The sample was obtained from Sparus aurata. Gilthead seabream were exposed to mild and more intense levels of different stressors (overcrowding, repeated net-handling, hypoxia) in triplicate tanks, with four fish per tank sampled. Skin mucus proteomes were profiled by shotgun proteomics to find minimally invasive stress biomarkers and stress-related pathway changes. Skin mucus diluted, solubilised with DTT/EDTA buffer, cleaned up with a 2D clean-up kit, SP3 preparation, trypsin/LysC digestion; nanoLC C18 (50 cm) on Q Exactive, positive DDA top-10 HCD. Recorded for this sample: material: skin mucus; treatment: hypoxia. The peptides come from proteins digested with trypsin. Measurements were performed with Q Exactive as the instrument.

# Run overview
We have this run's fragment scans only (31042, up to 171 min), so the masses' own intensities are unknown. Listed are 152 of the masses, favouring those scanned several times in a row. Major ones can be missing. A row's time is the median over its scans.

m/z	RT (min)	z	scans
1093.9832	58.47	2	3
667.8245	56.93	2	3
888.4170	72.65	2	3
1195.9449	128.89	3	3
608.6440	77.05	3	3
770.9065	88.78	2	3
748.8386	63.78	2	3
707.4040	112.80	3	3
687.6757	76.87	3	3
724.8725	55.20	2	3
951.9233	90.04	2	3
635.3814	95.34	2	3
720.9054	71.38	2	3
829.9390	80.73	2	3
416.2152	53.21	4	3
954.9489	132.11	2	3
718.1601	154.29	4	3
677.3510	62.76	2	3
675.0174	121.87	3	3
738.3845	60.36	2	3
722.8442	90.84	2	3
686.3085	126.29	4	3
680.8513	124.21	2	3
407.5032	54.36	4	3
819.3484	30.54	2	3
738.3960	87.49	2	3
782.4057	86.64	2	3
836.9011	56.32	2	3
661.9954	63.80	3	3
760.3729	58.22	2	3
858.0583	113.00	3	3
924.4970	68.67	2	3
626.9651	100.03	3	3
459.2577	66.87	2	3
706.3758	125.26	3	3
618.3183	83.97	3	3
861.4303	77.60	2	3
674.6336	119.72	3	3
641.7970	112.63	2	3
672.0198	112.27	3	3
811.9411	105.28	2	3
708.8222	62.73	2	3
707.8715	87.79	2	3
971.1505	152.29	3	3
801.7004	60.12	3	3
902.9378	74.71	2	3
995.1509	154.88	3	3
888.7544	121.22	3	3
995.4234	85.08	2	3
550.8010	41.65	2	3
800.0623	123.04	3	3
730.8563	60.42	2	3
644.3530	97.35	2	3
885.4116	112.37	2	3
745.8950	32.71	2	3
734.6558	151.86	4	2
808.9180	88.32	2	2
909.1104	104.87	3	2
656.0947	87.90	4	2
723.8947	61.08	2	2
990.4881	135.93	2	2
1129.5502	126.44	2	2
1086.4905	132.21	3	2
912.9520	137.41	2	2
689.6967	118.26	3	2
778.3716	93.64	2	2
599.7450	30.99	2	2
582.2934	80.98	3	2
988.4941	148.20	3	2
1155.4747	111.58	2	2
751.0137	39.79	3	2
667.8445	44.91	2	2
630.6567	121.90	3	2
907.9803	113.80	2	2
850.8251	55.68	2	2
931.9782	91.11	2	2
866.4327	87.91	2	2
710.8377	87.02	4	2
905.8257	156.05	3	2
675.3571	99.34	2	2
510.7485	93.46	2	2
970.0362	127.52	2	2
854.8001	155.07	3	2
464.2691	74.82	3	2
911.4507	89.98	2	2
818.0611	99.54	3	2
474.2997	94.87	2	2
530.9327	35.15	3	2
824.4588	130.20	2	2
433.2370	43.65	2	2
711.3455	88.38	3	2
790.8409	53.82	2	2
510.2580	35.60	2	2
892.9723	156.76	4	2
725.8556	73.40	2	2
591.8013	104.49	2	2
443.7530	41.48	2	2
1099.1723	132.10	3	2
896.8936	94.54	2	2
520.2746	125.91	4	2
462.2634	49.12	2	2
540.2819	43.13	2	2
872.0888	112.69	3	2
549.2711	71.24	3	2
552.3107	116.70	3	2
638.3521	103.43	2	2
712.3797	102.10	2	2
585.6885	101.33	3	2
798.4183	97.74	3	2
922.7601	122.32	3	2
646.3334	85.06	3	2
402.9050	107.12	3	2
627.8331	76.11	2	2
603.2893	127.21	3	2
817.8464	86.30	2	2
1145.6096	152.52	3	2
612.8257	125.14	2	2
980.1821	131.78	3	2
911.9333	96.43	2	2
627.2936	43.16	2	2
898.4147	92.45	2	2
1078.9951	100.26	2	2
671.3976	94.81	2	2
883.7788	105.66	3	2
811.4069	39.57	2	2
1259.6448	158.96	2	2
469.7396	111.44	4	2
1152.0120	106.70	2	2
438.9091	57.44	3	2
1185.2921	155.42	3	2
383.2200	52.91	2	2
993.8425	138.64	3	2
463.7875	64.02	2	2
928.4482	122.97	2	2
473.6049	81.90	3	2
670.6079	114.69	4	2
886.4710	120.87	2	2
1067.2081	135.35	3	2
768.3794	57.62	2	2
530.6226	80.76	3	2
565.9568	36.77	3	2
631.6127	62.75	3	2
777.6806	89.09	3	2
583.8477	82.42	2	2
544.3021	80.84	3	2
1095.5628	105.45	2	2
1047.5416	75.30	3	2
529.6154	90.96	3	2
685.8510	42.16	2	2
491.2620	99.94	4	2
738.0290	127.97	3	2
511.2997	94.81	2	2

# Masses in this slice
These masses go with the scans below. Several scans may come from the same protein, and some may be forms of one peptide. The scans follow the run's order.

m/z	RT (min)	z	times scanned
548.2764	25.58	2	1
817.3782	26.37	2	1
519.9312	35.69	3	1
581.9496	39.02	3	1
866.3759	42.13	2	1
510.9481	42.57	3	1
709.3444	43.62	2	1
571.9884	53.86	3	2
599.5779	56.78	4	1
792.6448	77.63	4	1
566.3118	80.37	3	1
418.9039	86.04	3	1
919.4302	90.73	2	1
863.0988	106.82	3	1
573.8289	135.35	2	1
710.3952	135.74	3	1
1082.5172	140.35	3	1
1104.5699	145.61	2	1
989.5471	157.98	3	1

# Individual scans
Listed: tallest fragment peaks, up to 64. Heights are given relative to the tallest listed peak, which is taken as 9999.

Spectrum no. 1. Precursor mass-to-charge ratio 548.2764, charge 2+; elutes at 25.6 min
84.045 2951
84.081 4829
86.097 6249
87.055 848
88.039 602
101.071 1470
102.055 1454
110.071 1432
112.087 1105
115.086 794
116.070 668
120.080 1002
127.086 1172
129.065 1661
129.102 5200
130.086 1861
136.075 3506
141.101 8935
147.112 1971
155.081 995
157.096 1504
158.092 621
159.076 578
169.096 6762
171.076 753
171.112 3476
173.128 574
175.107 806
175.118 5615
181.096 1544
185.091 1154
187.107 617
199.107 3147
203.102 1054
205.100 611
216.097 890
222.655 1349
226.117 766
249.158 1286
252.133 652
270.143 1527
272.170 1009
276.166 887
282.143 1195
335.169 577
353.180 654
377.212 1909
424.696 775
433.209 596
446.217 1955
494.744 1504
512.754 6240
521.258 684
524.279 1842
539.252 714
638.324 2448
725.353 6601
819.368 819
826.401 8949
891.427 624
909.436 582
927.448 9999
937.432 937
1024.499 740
Ranking:
- APTTSNFTTR (confidence 0.99)
Matched peaks:
- 175.12: y1
- 276.17: y2
- 377.21: y3
- 524.28: y4
- 638.32: y5
- 725.35: y6
- 826.40: y7
- 927.45: y8
- 1024.50: y9
- 512.75: y9++
- 169.10: b2
- 270.14: b3
- 158.09: y1-NH3
- 909.44: y8-H2O
- 252.13: b3-H2O
- 353.18: b4-H2O
- 141.10: a2
- 171.11: int(PT-CO)
- 175.11: int(TT-CO)
- 181.10: int(PT-H2O)
- 185.09: int(TT-H2O)
- 199.11: int(PT)
- 203.10: int(TT)
- 87.06: N immonium
- 112.09: R-NH3 immonium
- 120.08: F immonium

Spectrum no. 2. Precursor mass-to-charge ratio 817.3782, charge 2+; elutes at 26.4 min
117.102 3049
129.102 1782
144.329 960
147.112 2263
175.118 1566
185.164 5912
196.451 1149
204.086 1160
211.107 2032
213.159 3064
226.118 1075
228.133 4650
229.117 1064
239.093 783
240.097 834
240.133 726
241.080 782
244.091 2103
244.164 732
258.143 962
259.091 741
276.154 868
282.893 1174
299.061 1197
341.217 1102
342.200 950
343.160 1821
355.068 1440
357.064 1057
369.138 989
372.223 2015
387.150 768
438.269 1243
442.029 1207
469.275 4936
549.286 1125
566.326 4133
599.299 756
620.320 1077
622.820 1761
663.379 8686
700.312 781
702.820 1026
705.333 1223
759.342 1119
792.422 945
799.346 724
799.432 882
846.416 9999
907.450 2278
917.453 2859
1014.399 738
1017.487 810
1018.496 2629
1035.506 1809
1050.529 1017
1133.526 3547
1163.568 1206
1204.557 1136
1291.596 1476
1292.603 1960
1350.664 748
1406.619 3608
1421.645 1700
Ranking:
- VQDSADTAPEASSVEK (confidence 0.99)
Matched peaks:
- 147.11: y1
- 276.15: y2
- 549.29: y5
- 620.32: y6
- 846.42: y8
- 917.45: y9
- 1018.50: y10
- 1133.53: y11
- 1204.56: y12
- 1291.60: y13
- 1406.62: y14
- 228.13: b2
- 343.16: b3
- 129.10: y1-H2O
- 258.14: y2-H2O
- 211.11: b2-NH3
- 1292.60: y13 isotope

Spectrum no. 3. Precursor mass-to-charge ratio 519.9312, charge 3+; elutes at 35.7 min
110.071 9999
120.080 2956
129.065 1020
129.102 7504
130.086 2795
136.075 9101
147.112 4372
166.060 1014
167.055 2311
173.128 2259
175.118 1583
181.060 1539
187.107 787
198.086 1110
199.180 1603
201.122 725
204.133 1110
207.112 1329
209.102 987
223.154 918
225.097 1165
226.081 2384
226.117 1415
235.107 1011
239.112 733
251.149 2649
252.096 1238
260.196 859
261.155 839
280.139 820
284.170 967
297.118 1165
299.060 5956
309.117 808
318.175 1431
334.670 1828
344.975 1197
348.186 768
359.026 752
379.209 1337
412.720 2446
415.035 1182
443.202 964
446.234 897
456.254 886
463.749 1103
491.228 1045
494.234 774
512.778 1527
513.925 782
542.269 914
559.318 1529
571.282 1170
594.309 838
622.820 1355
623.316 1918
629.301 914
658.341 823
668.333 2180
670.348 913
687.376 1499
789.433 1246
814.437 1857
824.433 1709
Ranking:
- QNAGYSLHQLQGNK (confidence 0.99)
Matched peaks:
- 147.11: y1
- 261.16: y2
- 318.18: y3
- 446.23: y4
- 559.32: y5
- 687.38: y6
- 824.43: y7
- 412.72: y7++
- 512.78: y9++
- 594.31: y10++
- 622.82: y11++
- 658.34: y12++
- 129.10: y1-H2O
- 130.09: y1-NH3
- 670.35: y6-NH3
- 225.10: b2-H2O
- 226.08: b2-NH3
- 297.12: b3-NH3
- 491.23: b9-H2O++
- 513.93: p-H2O+++
- 129.07: int(AG)
- 173.13: int(SL-CO)
- 201.12: int(SL)
- 223.15: int(LH-CO)
- 251.15: int(LH)
- 379.21: int(LHQ)
- 110.07: H immonium
- 136.08: Y immonium
- 623.32: y11++ isotope

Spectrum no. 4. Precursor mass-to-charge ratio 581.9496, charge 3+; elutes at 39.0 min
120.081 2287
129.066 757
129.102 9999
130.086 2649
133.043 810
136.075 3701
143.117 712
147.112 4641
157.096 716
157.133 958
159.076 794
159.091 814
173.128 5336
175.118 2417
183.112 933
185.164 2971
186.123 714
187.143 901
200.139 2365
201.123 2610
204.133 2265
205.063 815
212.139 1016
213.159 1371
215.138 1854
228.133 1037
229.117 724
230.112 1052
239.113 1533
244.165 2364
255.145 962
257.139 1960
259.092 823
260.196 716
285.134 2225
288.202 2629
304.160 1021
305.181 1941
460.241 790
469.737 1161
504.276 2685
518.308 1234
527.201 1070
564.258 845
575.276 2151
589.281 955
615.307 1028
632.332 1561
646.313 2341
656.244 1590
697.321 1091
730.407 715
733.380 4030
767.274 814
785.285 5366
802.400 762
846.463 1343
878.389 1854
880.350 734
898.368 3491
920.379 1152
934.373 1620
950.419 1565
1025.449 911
Ranking:
- HTQC(cam)EELLTQAQTGK (confidence 0.99)
Matched peaks:
- 147.11: y1
- 204.13: y2
- 305.18: y3
- 504.28: y5
- 632.33: y6
- 733.38: y7
- 846.46: y8
- 239.11: b2
- 527.20: b4
- 656.24: b5
- 785.29: b6
- 898.37: b7
- 129.10: y1-H2O
- 130.09: y1-NH3
- 186.12: y2-H2O
- 615.31: y6-NH3
- 767.27: b6-H2O
- 880.35: b7-H2O
- 133.04: C(cam) immonium

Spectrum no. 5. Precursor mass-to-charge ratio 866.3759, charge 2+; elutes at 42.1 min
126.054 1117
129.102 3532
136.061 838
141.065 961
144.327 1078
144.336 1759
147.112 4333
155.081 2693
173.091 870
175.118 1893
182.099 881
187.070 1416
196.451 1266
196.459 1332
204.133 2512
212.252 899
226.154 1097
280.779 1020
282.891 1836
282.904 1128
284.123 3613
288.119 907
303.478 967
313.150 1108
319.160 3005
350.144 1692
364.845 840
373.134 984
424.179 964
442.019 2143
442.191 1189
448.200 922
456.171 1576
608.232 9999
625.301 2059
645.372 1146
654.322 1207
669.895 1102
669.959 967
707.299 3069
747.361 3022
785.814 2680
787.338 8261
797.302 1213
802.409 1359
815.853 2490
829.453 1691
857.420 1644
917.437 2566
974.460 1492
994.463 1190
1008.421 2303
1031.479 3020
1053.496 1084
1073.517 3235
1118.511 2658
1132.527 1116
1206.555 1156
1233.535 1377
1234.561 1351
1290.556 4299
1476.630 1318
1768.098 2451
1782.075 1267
Ranking:
- TGPGEGDSGGPLVC(cam)EDGK (confidence 0.99)
Matched peaks:
- 147.11: y1
- 204.13: y2
- 319.16: y3
- 448.20: y4
- 608.23: y5
- 707.30: y6
- 917.44: y8
- 974.46: y9
- 1031.48: y10
- 1118.51: y11
- 1233.54: y12
- 1290.56: y13
- 1476.63: y15
- 787.34: y16++
- 815.85: y17++
- 313.15: b4
- 442.19: b5
- 129.10: y1-H2O
- 141.07: b2-H2O
- 424.18: b5-H2O
- 797.30: b10-H2O
- 155.08: int(GP)
- 187.07: int(GE)
- 284.12: int(PGE)
- 456.17: int(PGEGD)

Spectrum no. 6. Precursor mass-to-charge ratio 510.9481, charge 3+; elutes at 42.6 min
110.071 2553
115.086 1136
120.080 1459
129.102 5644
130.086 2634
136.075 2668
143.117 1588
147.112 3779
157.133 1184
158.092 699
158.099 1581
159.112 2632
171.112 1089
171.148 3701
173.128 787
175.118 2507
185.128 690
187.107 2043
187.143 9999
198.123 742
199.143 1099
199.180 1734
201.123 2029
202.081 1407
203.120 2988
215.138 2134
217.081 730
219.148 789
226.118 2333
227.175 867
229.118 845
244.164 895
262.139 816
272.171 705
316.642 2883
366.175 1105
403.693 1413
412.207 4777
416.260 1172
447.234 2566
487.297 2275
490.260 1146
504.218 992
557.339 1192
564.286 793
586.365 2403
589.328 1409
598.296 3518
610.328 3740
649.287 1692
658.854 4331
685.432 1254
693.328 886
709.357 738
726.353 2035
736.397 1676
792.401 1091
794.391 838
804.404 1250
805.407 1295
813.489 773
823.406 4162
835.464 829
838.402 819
Ranking:
- TLPPGDHQVVAVAAR (confidence 0.90)
Matched peaks:
- 175.12: y1
- 416.26: y4
- 487.30: y5
- 586.37: y6
- 685.43: y7
- 813.49: y8
- 610.33: y12++
- 658.85: y13++
- 215.14: b2
- 158.09: y1-NH3
- 187.14: a2
- 504.22: int(PPGDH)
- 110.07: H immonium

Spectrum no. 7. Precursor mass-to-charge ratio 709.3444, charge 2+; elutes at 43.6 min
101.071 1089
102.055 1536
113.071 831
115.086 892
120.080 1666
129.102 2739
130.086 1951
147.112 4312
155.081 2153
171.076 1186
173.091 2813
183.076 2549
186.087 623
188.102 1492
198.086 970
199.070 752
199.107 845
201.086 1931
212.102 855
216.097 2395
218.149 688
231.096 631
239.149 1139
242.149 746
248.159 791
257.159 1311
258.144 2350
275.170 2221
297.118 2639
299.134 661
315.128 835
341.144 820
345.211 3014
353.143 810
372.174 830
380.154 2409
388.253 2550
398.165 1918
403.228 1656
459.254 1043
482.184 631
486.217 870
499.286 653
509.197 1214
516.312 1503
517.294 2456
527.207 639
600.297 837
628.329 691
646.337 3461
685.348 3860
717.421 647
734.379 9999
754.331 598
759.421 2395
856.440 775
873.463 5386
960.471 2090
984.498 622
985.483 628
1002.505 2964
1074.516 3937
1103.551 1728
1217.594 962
Ranking:
- SQAEEELERAQK (confidence 0.90)
Matched peaks:
- 147.11: y1
- 275.17: y2
- 216.10: b2
- 129.10: y1-H2O
- 130.09: y1-NH3
- 257.16: y2-H2O
- 258.14: y2-NH3
- 856.44: y7-NH3
- 984.50: y8-H2O
- 985.48: y8-NH3
- 198.09: b2-H2O
- 199.07: b2-NH3
- 398.17: b4-H2O
- 527.21: b5-H2O
- 188.10: a2
- 372.17: int(EEL)
- 101.07: Q immonium
- 102.06: E immonium

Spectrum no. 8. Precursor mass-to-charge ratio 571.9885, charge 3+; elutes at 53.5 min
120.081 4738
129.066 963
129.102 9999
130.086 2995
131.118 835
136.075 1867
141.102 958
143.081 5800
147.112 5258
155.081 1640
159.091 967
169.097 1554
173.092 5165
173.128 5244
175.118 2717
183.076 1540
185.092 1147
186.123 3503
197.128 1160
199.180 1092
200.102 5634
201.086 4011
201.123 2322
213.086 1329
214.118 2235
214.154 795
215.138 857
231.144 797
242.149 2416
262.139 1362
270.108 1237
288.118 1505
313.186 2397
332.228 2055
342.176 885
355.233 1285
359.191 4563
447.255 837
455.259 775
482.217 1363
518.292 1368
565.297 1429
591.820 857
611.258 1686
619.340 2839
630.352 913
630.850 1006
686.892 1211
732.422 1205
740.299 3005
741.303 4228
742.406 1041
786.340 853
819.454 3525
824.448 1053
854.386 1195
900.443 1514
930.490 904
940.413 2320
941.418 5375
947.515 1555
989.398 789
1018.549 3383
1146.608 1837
Ranking:
- AAAQLLQAQSLTAN(deam)GKK (confidence 0.99)
Matched peaks:
- 147.11: y1
- 332.23: y3
- 447.26: y4
- 518.29: y5
- 619.34: y6
- 732.42: y7
- 819.45: y8
- 947.52: y9
- 1018.55: y10
- 1146.61: y11
- 630.35: y12++
- 686.89: y13++
- 143.08: b2
- 214.12: b3
- 342.18: b4
- 455.26: b5
- 129.10: y1-H2O
- 130.09: y1-NH3
- 930.49: y9-NH3
- 565.30: y11-NH3++
- 742.41: y14-NH3++
- 186.12: a3
- 270.11: int(TAN(deam)-H2O)
- 288.12: int(TAN(deam))
- 313.19: int(AQL)
- 355.23: int(QLL)
- 630.85: y12++ isotope

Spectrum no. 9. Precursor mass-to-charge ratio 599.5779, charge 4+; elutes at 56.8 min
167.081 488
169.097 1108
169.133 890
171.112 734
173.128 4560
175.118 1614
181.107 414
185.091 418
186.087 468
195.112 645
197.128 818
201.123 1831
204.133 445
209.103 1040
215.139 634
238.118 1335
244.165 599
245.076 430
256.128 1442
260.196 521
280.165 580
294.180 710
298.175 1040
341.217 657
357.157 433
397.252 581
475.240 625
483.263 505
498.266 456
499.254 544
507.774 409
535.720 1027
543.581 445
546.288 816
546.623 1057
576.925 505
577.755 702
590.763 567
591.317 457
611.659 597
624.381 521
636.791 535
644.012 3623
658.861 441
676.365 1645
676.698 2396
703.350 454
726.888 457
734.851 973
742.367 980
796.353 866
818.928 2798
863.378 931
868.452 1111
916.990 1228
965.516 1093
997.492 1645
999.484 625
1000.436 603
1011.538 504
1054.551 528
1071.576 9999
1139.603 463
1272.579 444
Ranking:
- APSLPPPVPSHQTSRPPGPPPGPK (confidence 0.90)
Matched peaks:
- 244.17: y2
- 726.89: y14++
- 818.93: y16++
- 546.29: y16+++
- 916.99: y18++
- 611.66: y18+++
- 965.52: y19++
- 644.01: y19+++
- 676.37: y20+++
- 169.10: b2
- 256.13: b3
- 238.12: b3-H2O
- 280.17: int(PSL-H2O)
- 294.18: int(PPV)
- 298.18: int(PSL)
- 546.62: y16+++ isotope
- 676.70: y20+++ isotope

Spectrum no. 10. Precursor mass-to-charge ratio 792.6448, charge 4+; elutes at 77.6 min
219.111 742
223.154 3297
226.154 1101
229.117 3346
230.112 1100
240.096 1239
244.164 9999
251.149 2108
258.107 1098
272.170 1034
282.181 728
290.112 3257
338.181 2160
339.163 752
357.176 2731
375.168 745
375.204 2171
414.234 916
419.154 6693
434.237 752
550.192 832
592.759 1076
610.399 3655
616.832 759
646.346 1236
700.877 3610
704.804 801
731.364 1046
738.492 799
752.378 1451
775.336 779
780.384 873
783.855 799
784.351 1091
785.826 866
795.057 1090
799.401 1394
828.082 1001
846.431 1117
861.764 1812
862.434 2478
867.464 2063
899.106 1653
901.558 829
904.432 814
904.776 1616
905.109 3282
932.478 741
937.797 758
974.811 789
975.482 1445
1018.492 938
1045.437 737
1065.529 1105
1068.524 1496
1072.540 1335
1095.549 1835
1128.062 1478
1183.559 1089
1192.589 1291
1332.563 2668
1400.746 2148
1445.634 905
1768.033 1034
Ranking:
- VEQVETVEGC(cam)SHEVALPASDEYKPLKPR (confidence 0.90)
Matched peaks:
- 272.17: y2
- 610.40: y5
- 738.49: y6
- 901.56: y7
- 616.83: y10++
- 1400.75: y12
- 700.88: y12++
- 795.06: y21+++
- 828.08: y22+++
- 861.76: y23+++
- 904.78: y24+++
- 937.80: y25+++
- 229.12: b2
- 357.18: b3
- 1183.56: y21-NH3++
- 339.16: b3-H2O
- 282.18: int(ALP)
- 905.11: y24+++ isotope

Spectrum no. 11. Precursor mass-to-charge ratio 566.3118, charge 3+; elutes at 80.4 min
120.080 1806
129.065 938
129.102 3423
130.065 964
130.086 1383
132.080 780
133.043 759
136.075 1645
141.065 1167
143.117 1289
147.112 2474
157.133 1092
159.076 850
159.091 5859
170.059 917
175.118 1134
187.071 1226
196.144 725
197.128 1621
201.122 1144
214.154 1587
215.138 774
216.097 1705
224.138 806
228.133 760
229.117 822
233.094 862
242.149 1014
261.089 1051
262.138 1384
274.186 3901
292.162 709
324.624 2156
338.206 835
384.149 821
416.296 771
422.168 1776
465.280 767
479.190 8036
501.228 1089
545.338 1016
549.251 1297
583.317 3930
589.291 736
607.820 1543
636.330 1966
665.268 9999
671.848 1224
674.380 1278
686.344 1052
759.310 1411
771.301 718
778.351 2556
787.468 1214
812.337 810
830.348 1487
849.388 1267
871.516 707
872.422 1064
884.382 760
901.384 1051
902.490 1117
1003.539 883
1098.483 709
Ranking:
- QLLAGPNTDLEELRK (confidence 0.99)
Matched peaks:
- 147.11: y1
- 416.30: y3
- 545.34: y4
- 674.38: y5
- 787.47: y6
- 902.49: y7
- 1003.54: y8
- 607.82: y10++
- 636.33: y11++
- 671.85: y12++
- 242.15: b2
- 129.10: y1-H2O
- 130.09: y1-NH3
- 224.14: b2-H2O
- 338.21: b3-NH3
- 465.28: b5-H2O
- 214.15: a2

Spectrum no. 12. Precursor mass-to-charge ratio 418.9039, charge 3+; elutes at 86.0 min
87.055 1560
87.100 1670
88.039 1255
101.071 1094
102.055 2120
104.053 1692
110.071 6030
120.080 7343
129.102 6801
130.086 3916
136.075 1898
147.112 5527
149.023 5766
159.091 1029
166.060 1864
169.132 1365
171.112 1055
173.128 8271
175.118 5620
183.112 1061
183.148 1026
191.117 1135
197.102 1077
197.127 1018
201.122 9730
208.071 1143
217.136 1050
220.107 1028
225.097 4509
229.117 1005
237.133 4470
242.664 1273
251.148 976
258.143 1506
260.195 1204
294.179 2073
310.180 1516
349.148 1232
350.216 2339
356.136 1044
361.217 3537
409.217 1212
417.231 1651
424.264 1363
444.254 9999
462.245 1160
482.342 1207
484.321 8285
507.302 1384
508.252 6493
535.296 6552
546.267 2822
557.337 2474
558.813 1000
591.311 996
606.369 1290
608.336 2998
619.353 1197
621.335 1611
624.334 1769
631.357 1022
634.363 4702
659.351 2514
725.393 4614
Ranking:
- VHIGQVIM(ox)SVR (confidence 0.99)
Matched peaks:
- 175.12: y1
- 361.22: y3
- 508.25: y4
- 621.34: y5
- 237.13: b2
- 350.22: b3
- 535.30: b5
- 634.36: b6
- 444.25: y4-CH4SO
- 557.34: y5-CH4SO
- 507.30: a5
- 606.37: a6
- 101.07: Q immonium
- 104.05: M immonium
- 110.07: H immonium

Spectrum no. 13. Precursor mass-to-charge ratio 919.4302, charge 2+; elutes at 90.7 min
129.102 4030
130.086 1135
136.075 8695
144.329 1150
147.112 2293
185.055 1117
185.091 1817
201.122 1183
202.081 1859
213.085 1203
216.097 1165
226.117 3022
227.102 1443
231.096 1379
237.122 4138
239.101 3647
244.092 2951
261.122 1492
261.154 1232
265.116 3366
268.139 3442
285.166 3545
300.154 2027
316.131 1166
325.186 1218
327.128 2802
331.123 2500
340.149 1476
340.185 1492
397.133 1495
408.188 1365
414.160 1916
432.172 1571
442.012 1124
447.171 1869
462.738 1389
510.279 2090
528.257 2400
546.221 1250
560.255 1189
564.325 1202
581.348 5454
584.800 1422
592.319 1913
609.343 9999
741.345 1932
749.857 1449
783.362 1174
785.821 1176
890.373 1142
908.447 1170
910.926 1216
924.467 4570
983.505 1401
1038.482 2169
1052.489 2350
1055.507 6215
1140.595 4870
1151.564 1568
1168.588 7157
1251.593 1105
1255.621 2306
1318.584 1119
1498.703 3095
Ranking:
- QRPQVPSMMISNETYG (confidence 0.99)
Matched peaks:
- 239.10: y2
- 340.15: y3
- 285.17: b2
- 510.28: b4
- 609.34: b5
- 924.47: b8
- 462.74: b8++
- 1055.51: b9
- 528.26: b9++
- 1168.59: b10
- 584.80: b10++
- 1255.62: b11
- 1498.70: b13
- 749.86: b13++
- 268.14: b2-NH3
- 592.32: b5-NH3
- 1038.48: b9-NH3
- 1151.56: b10-NH3
- 741.35: b13-NH3++
- 581.35: a5
- 1140.60: a10
- 185.09: int(PS)
- 201.12: int(IS)
- 202.08: int(SN)
- 213.09: int(ET-H2O)
- 216.10: int(NE-CO)
- 226.12: int(PQ)
- 231.10: int(ET)
- 237.12: int(TY-CO)
- 244.09: int(NE)
- 265.12: int(TY)
- 316.13: int(PSM)
- 325.19: int(PQV)
- 331.12: int(SNE)
- 432.17: int(SNET)
- 447.17: int(PSMM)
- 560.26: int(PSMMI)
- 136.08: Y immonium

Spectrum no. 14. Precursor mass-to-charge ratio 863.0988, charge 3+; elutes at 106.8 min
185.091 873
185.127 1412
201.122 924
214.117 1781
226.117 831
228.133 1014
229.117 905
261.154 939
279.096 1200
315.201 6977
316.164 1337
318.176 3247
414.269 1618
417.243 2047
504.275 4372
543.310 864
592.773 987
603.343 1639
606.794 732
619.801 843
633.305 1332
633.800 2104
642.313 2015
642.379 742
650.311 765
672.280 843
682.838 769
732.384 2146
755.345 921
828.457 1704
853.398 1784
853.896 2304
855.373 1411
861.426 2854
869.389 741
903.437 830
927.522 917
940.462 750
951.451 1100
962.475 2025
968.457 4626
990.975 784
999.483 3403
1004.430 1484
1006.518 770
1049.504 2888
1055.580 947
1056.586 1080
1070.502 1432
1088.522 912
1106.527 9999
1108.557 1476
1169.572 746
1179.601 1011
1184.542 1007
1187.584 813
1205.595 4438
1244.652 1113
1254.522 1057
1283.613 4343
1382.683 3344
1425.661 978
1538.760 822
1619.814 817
Ranking:
- VNTTMNGHLPFAVVGSTEEVSVGNK (confidence 0.99)
Matched peaks:
- 261.15: y2
- 318.18: y3
- 417.24: y4
- 504.28: y5
- 603.34: y6
- 732.38: y7
- 861.43: y8
- 962.48: y9
- 1049.50: y10
- 1106.53: y11
- 1205.60: y12
- 1619.81: y16
- 1187.58: y23++
- 214.12: b2
- 855.37: b8
- 968.46: b9
- 606.79: b11++
- 1283.61: b12
- 642.31: b12++
- 1382.68: b13
- 1538.76: b15
- 1088.52: y11-H2O
- 633.31: b12-H2O++
- 633.80: b12-NH3++
- 682.84: b13-H2O++
- 940.46: a9
- 201.12: int(EV-CO)
- 229.12: int(EV)
- 316.16: int(PFA)

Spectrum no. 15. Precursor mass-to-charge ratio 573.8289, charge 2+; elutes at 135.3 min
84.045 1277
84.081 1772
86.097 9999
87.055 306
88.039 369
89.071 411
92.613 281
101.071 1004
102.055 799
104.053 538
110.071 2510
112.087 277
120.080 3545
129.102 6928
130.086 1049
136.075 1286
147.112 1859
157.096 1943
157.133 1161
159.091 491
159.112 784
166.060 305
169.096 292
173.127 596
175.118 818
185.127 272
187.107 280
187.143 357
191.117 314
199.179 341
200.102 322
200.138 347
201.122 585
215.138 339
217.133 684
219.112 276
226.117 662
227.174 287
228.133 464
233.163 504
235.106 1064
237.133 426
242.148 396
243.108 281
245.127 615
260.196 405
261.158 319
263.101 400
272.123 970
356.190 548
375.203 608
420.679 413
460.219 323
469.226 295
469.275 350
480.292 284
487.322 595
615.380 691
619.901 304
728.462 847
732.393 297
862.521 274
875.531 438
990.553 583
Ranking:
- GVDFLQNLIK (confidence 0.99)
Matched peaks:
- 147.11: y1
- 260.20: y2
- 487.32: y4
- 615.38: y5
- 728.46: y6
- 875.53: y7
- 990.55: y8
- 157.10: b2
- 272.12: b3
- 130.09: y1-NH3
- 129.10: a2
- 199.18: int(LI-CO)
- 200.14: int(NL-CO)
- 227.17: int(LI)
- 228.13: int(NL)
- 233.16: int(FL-CO)
- 235.11: int(DF-CO)
- 242.15: int(LQ)
- 243.11: int(QN)
- 261.16: int(FL)
- 263.10: int(DF)
- 356.19: int(LQN)
- 469.28: int(LQNL)
- 84.05: Q-NH3 immonium
- 84.08: K-NH3 immonium
- 86.10: L/I immonium
- 87.06: N immonium
- 88.04: D immonium
- 101.07: Q immonium
- 120.08: F immonium

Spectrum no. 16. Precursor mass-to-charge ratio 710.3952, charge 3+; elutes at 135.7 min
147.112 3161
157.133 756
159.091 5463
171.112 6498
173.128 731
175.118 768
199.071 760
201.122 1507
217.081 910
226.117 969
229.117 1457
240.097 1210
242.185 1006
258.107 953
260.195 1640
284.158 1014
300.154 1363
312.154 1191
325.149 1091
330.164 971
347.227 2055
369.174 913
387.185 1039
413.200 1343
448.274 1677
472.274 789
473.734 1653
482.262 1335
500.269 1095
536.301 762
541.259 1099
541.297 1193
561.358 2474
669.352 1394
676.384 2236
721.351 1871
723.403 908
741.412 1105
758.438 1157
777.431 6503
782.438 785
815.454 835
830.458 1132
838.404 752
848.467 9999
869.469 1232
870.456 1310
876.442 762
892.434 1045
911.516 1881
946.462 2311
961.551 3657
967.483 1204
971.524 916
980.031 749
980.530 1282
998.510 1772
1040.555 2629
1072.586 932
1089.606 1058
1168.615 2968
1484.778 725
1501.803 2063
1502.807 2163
Ranking:
- AVESLKPSVEQLATDLTSIK (confidence 0.99)
Matched peaks:
- 147.11: y1
- 260.20: y2
- 347.23: y3
- 448.27: y4
- 561.36: y5
- 676.38: y6
- 777.43: y7
- 848.47: y8
- 961.55: y9
- 1089.61: y10
- 1501.80: y14
- 815.45: y15++
- 980.03: y18++
- 171.11: b2
- 300.15: b3
- 387.19: b4
- 500.27: b5
- 911.52: b9
- 1040.56: b10
- 1168.62: b11
- 242.19: y2-H2O
- 830.46: y8-H2O
- 472.27: y9-H2O++
- 1072.59: y10-NH3
- 536.30: y10-H2O++
- 1484.78: y14-NH3
- 971.52: y18-NH3++
- 369.17: b4-H2O
- 482.26: b5-H2O
- 173.13: int(SL-CO)
- 199.07: int(ES-H2O)
- 201.12: int(SL)
- 217.08: int(ES)
- 229.12: int(VE)
- 240.10: int(EQ-H2O)
- 258.11: int(EQ)
- 284.16: int(PSV)
- 312.15: int(ESL-H2O)
- 330.16: int(ESL)
- 413.20: int(PSVE)
- 541.26: int(PSVEQ)
- 980.53: y18++ isotope
- 1502.81: y14 isotope

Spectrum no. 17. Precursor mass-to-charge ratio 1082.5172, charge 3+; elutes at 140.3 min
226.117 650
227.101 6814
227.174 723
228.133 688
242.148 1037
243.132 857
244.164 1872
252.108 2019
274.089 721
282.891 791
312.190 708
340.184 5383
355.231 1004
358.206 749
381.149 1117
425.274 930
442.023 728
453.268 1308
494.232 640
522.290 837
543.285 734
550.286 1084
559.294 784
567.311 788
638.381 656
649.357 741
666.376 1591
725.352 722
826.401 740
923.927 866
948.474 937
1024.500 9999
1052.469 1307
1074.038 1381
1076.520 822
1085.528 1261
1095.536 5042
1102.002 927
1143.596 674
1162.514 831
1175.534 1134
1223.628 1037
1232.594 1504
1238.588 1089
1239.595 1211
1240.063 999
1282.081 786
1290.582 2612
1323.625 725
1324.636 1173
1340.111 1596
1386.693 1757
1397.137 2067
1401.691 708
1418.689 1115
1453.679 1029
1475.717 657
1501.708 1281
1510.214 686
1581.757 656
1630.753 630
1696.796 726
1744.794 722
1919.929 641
Relative to scan 1, the neutral mass is about 2149.99 Da heavier. Shared peaks include scan 1's y6, y7 and y9.
Ranking:
- PELINVTEFVEETNEDYKAPTTSNFTTR (confidence 0.99)
Matched peaks:
- 725.35: y6
- 826.40: y7
- 1024.50: y9
- 1095.54: y10
- 1223.63: y11
- 1386.69: y12
- 1501.71: y13
- 1630.75: y14
- 1052.47: y18++
- 1102.00: y19++
- 1175.53: y20++
- 1240.06: y21++
- 1290.58: y22++
- 1340.11: y23++
- 1397.14: y24++
- 1453.68: y25++
- 1510.21: y26++
- 227.10: b2
- 340.18: b3
- 453.27: b4
- 567.31: b5
- 666.38: b6
- 550.29: b5-NH3
- 649.36: b6-NH3
- 312.19: a3
- 425.27: a4
- 638.38: a6
- 227.17: int(LI)
- 228.13: int(IN)
- 243.13: int(EL)

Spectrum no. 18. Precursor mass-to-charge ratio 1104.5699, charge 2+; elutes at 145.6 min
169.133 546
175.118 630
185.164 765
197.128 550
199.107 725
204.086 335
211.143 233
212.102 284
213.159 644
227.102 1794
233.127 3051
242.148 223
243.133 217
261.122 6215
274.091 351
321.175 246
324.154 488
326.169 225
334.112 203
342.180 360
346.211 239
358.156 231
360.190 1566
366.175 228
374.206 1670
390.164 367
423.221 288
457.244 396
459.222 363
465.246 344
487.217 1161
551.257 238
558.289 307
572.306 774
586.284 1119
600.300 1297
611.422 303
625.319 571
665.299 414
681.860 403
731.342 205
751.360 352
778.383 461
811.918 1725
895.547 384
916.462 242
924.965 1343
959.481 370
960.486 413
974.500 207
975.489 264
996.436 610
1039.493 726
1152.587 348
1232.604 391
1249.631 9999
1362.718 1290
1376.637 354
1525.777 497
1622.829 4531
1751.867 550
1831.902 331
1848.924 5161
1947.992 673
Ranking:
- YPVPEPYLPLNFINSTGMR (confidence 0.75)
- YPVPEPYLPINFINSTGMR (confidence 0.15)
Matched peaks (best match):
- 175.12: y1
- 551.26: y5
- 665.30: y6
- 778.38: y7
- 1039.49: y9
- 1152.59: y10
- 1249.63: y11
- 625.32: y11++
- 1362.72: y12
- 681.86: y12++
- 1525.78: y13
- 1622.83: y14
- 811.92: y14++
- 1751.87: y15
- 1848.92: y16
- 924.97: y16++
- 1947.99: y17
- 974.50: y17++
- 261.12: b2
- 360.19: b3
- 457.24: b4
- 586.28: b5
- 959.48: b8
- 1232.60: y11-NH3
- 1831.90: y16-NH3
- 342.18: b3-H2O
- 233.13: a2
- 558.29: a5
- 169.13: int(PV-CO)
- 197.13: int(PV)
- 199.11: int(PE-CO)
- 211.14: int(LP)
- 227.10: int(PE)
- 324.15: int(PEP)
- 326.17: int(VPE)
- 374.21: int(PYL)
- 390.16: int(EPY)
- 423.22: int(PVPE)
- 487.22: int(PEPY)
- 600.30: int(PEPYL)
- 960.49: b8 isotope

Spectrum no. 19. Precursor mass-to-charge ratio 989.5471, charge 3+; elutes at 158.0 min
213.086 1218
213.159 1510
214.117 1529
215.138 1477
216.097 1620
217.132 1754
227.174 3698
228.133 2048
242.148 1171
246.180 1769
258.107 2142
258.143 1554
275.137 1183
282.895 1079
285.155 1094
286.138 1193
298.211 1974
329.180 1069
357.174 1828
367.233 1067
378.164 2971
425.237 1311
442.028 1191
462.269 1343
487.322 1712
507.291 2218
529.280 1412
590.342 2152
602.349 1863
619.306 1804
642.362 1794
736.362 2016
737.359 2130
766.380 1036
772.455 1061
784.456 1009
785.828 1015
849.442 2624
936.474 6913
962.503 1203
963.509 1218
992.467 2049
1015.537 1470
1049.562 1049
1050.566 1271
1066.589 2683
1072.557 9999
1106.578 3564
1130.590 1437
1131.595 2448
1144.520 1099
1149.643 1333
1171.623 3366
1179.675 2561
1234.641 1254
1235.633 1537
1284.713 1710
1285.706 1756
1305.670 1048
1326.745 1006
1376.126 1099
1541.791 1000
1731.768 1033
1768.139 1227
Ranking:
- LIAVNMPDLVLFVGEALVGNEAVDQLVK (confidence 0.99)
Matched peaks:
- 246.18: y2
- 487.32: y4
- 602.35: y5
- 772.46: y7
- 1015.54: y9
- 1072.56: y10
- 1171.62: y11
- 1284.71: y12
- 227.17: b2
- 298.21: b3
- 642.36: b6
- 1066.59: b10
- 1179.68: b11
- 1326.75: b12
- 1049.56: b10-NH3
- 258.11: int(GEA)
- 285.16: int(AVN)
- 286.14: int(VGE)
- 357.17: int(DQL)
- 425.24: int(PDLV)
- 1050.57: b10-NH3 isotope
- 1285.71: y12 isotope

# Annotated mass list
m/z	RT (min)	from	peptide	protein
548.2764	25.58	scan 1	APTTSNFTTR	asap2b
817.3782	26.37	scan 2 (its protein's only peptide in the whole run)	VQDSADTAPEASSVEK	PHF21A (rests on one peptide)
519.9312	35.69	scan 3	QNAGYSLHQLQGNK	asap2b
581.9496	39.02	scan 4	HTQC(cam)EELLTQAQTGK	asap2b
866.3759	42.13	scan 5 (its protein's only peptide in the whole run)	TGPGEGDSGGPLVC(cam)EDGK	si:ch211-212d10.1 (rests on one peptide)
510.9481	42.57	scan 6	TLPPGDHQVVAVAAR	Trans-1,2-dihydrobenzene-1,2-diol dehydrogenase (A0A671VNL1)
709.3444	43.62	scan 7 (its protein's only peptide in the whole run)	SQAEEELERAQK	BIN1 (rests on one peptide)
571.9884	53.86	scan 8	AAAQLLQAQSLTAN(deam)GKK	SEPTIN10
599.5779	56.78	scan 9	APSLPPPVPSHQTSRPPGPPPGPK	asap2b
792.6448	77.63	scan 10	VEQVETVEGC(cam)SHEVALPASDEYKPLKPR	MTREX
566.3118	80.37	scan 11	QLLAGPNTDLEELRK	TBC1D22A
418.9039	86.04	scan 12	VHIGQVIM(ox)SVR	RPL10L
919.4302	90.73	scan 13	QRPQVPSMMISNETYG	asap2b
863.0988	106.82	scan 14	VNTTMNGHLPFAVVGSTEEVSVGNK	SEPTIN10
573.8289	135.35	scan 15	GVDFLQNLIK	asap2b
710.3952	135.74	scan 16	AVESLKPSVEQLATDLTSIK	asap2b
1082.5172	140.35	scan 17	PELINVTEFVEETNEDYKAPTTSNFTTR	asap2b
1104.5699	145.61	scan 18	YPVPEPYLPLNFINSTGMR (I or L uncertain)	Trans-1,2-dihydrobenzene-1,2-diol dehydrogenase (A0A671VNL1)
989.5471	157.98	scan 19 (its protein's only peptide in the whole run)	LIAVNMPDLVLFVGEALVGNEAVDQLVK	SRPRA (rests on one peptide)

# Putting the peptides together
- Scans 1, 3, 4, 9, 13, 15, 16 and 17: 8 peptides of ArfGAP with SH3 domain, ankyrin repeat and PH domain 2b (asap2b, A0A671VZ50). These scans cover residues 2-29, 213-222, 237-256, 289-302, 666-680, 748-763 and 884-907 of its 1019 residues.
- Scans 6 and 18: 2 peptides of Trans-1,2-dihydrobenzene-1,2-diol dehydrogenase (LOC115580858, A0A671VNL1). These scans cover residues 61-75 and 306-324 of its 372 residues.
- Scans 8 and 14: 2 peptides of Septin (SEPTIN10, A0A671WK05). These scans cover residues 225-249 and 401-417 of its 431 residues.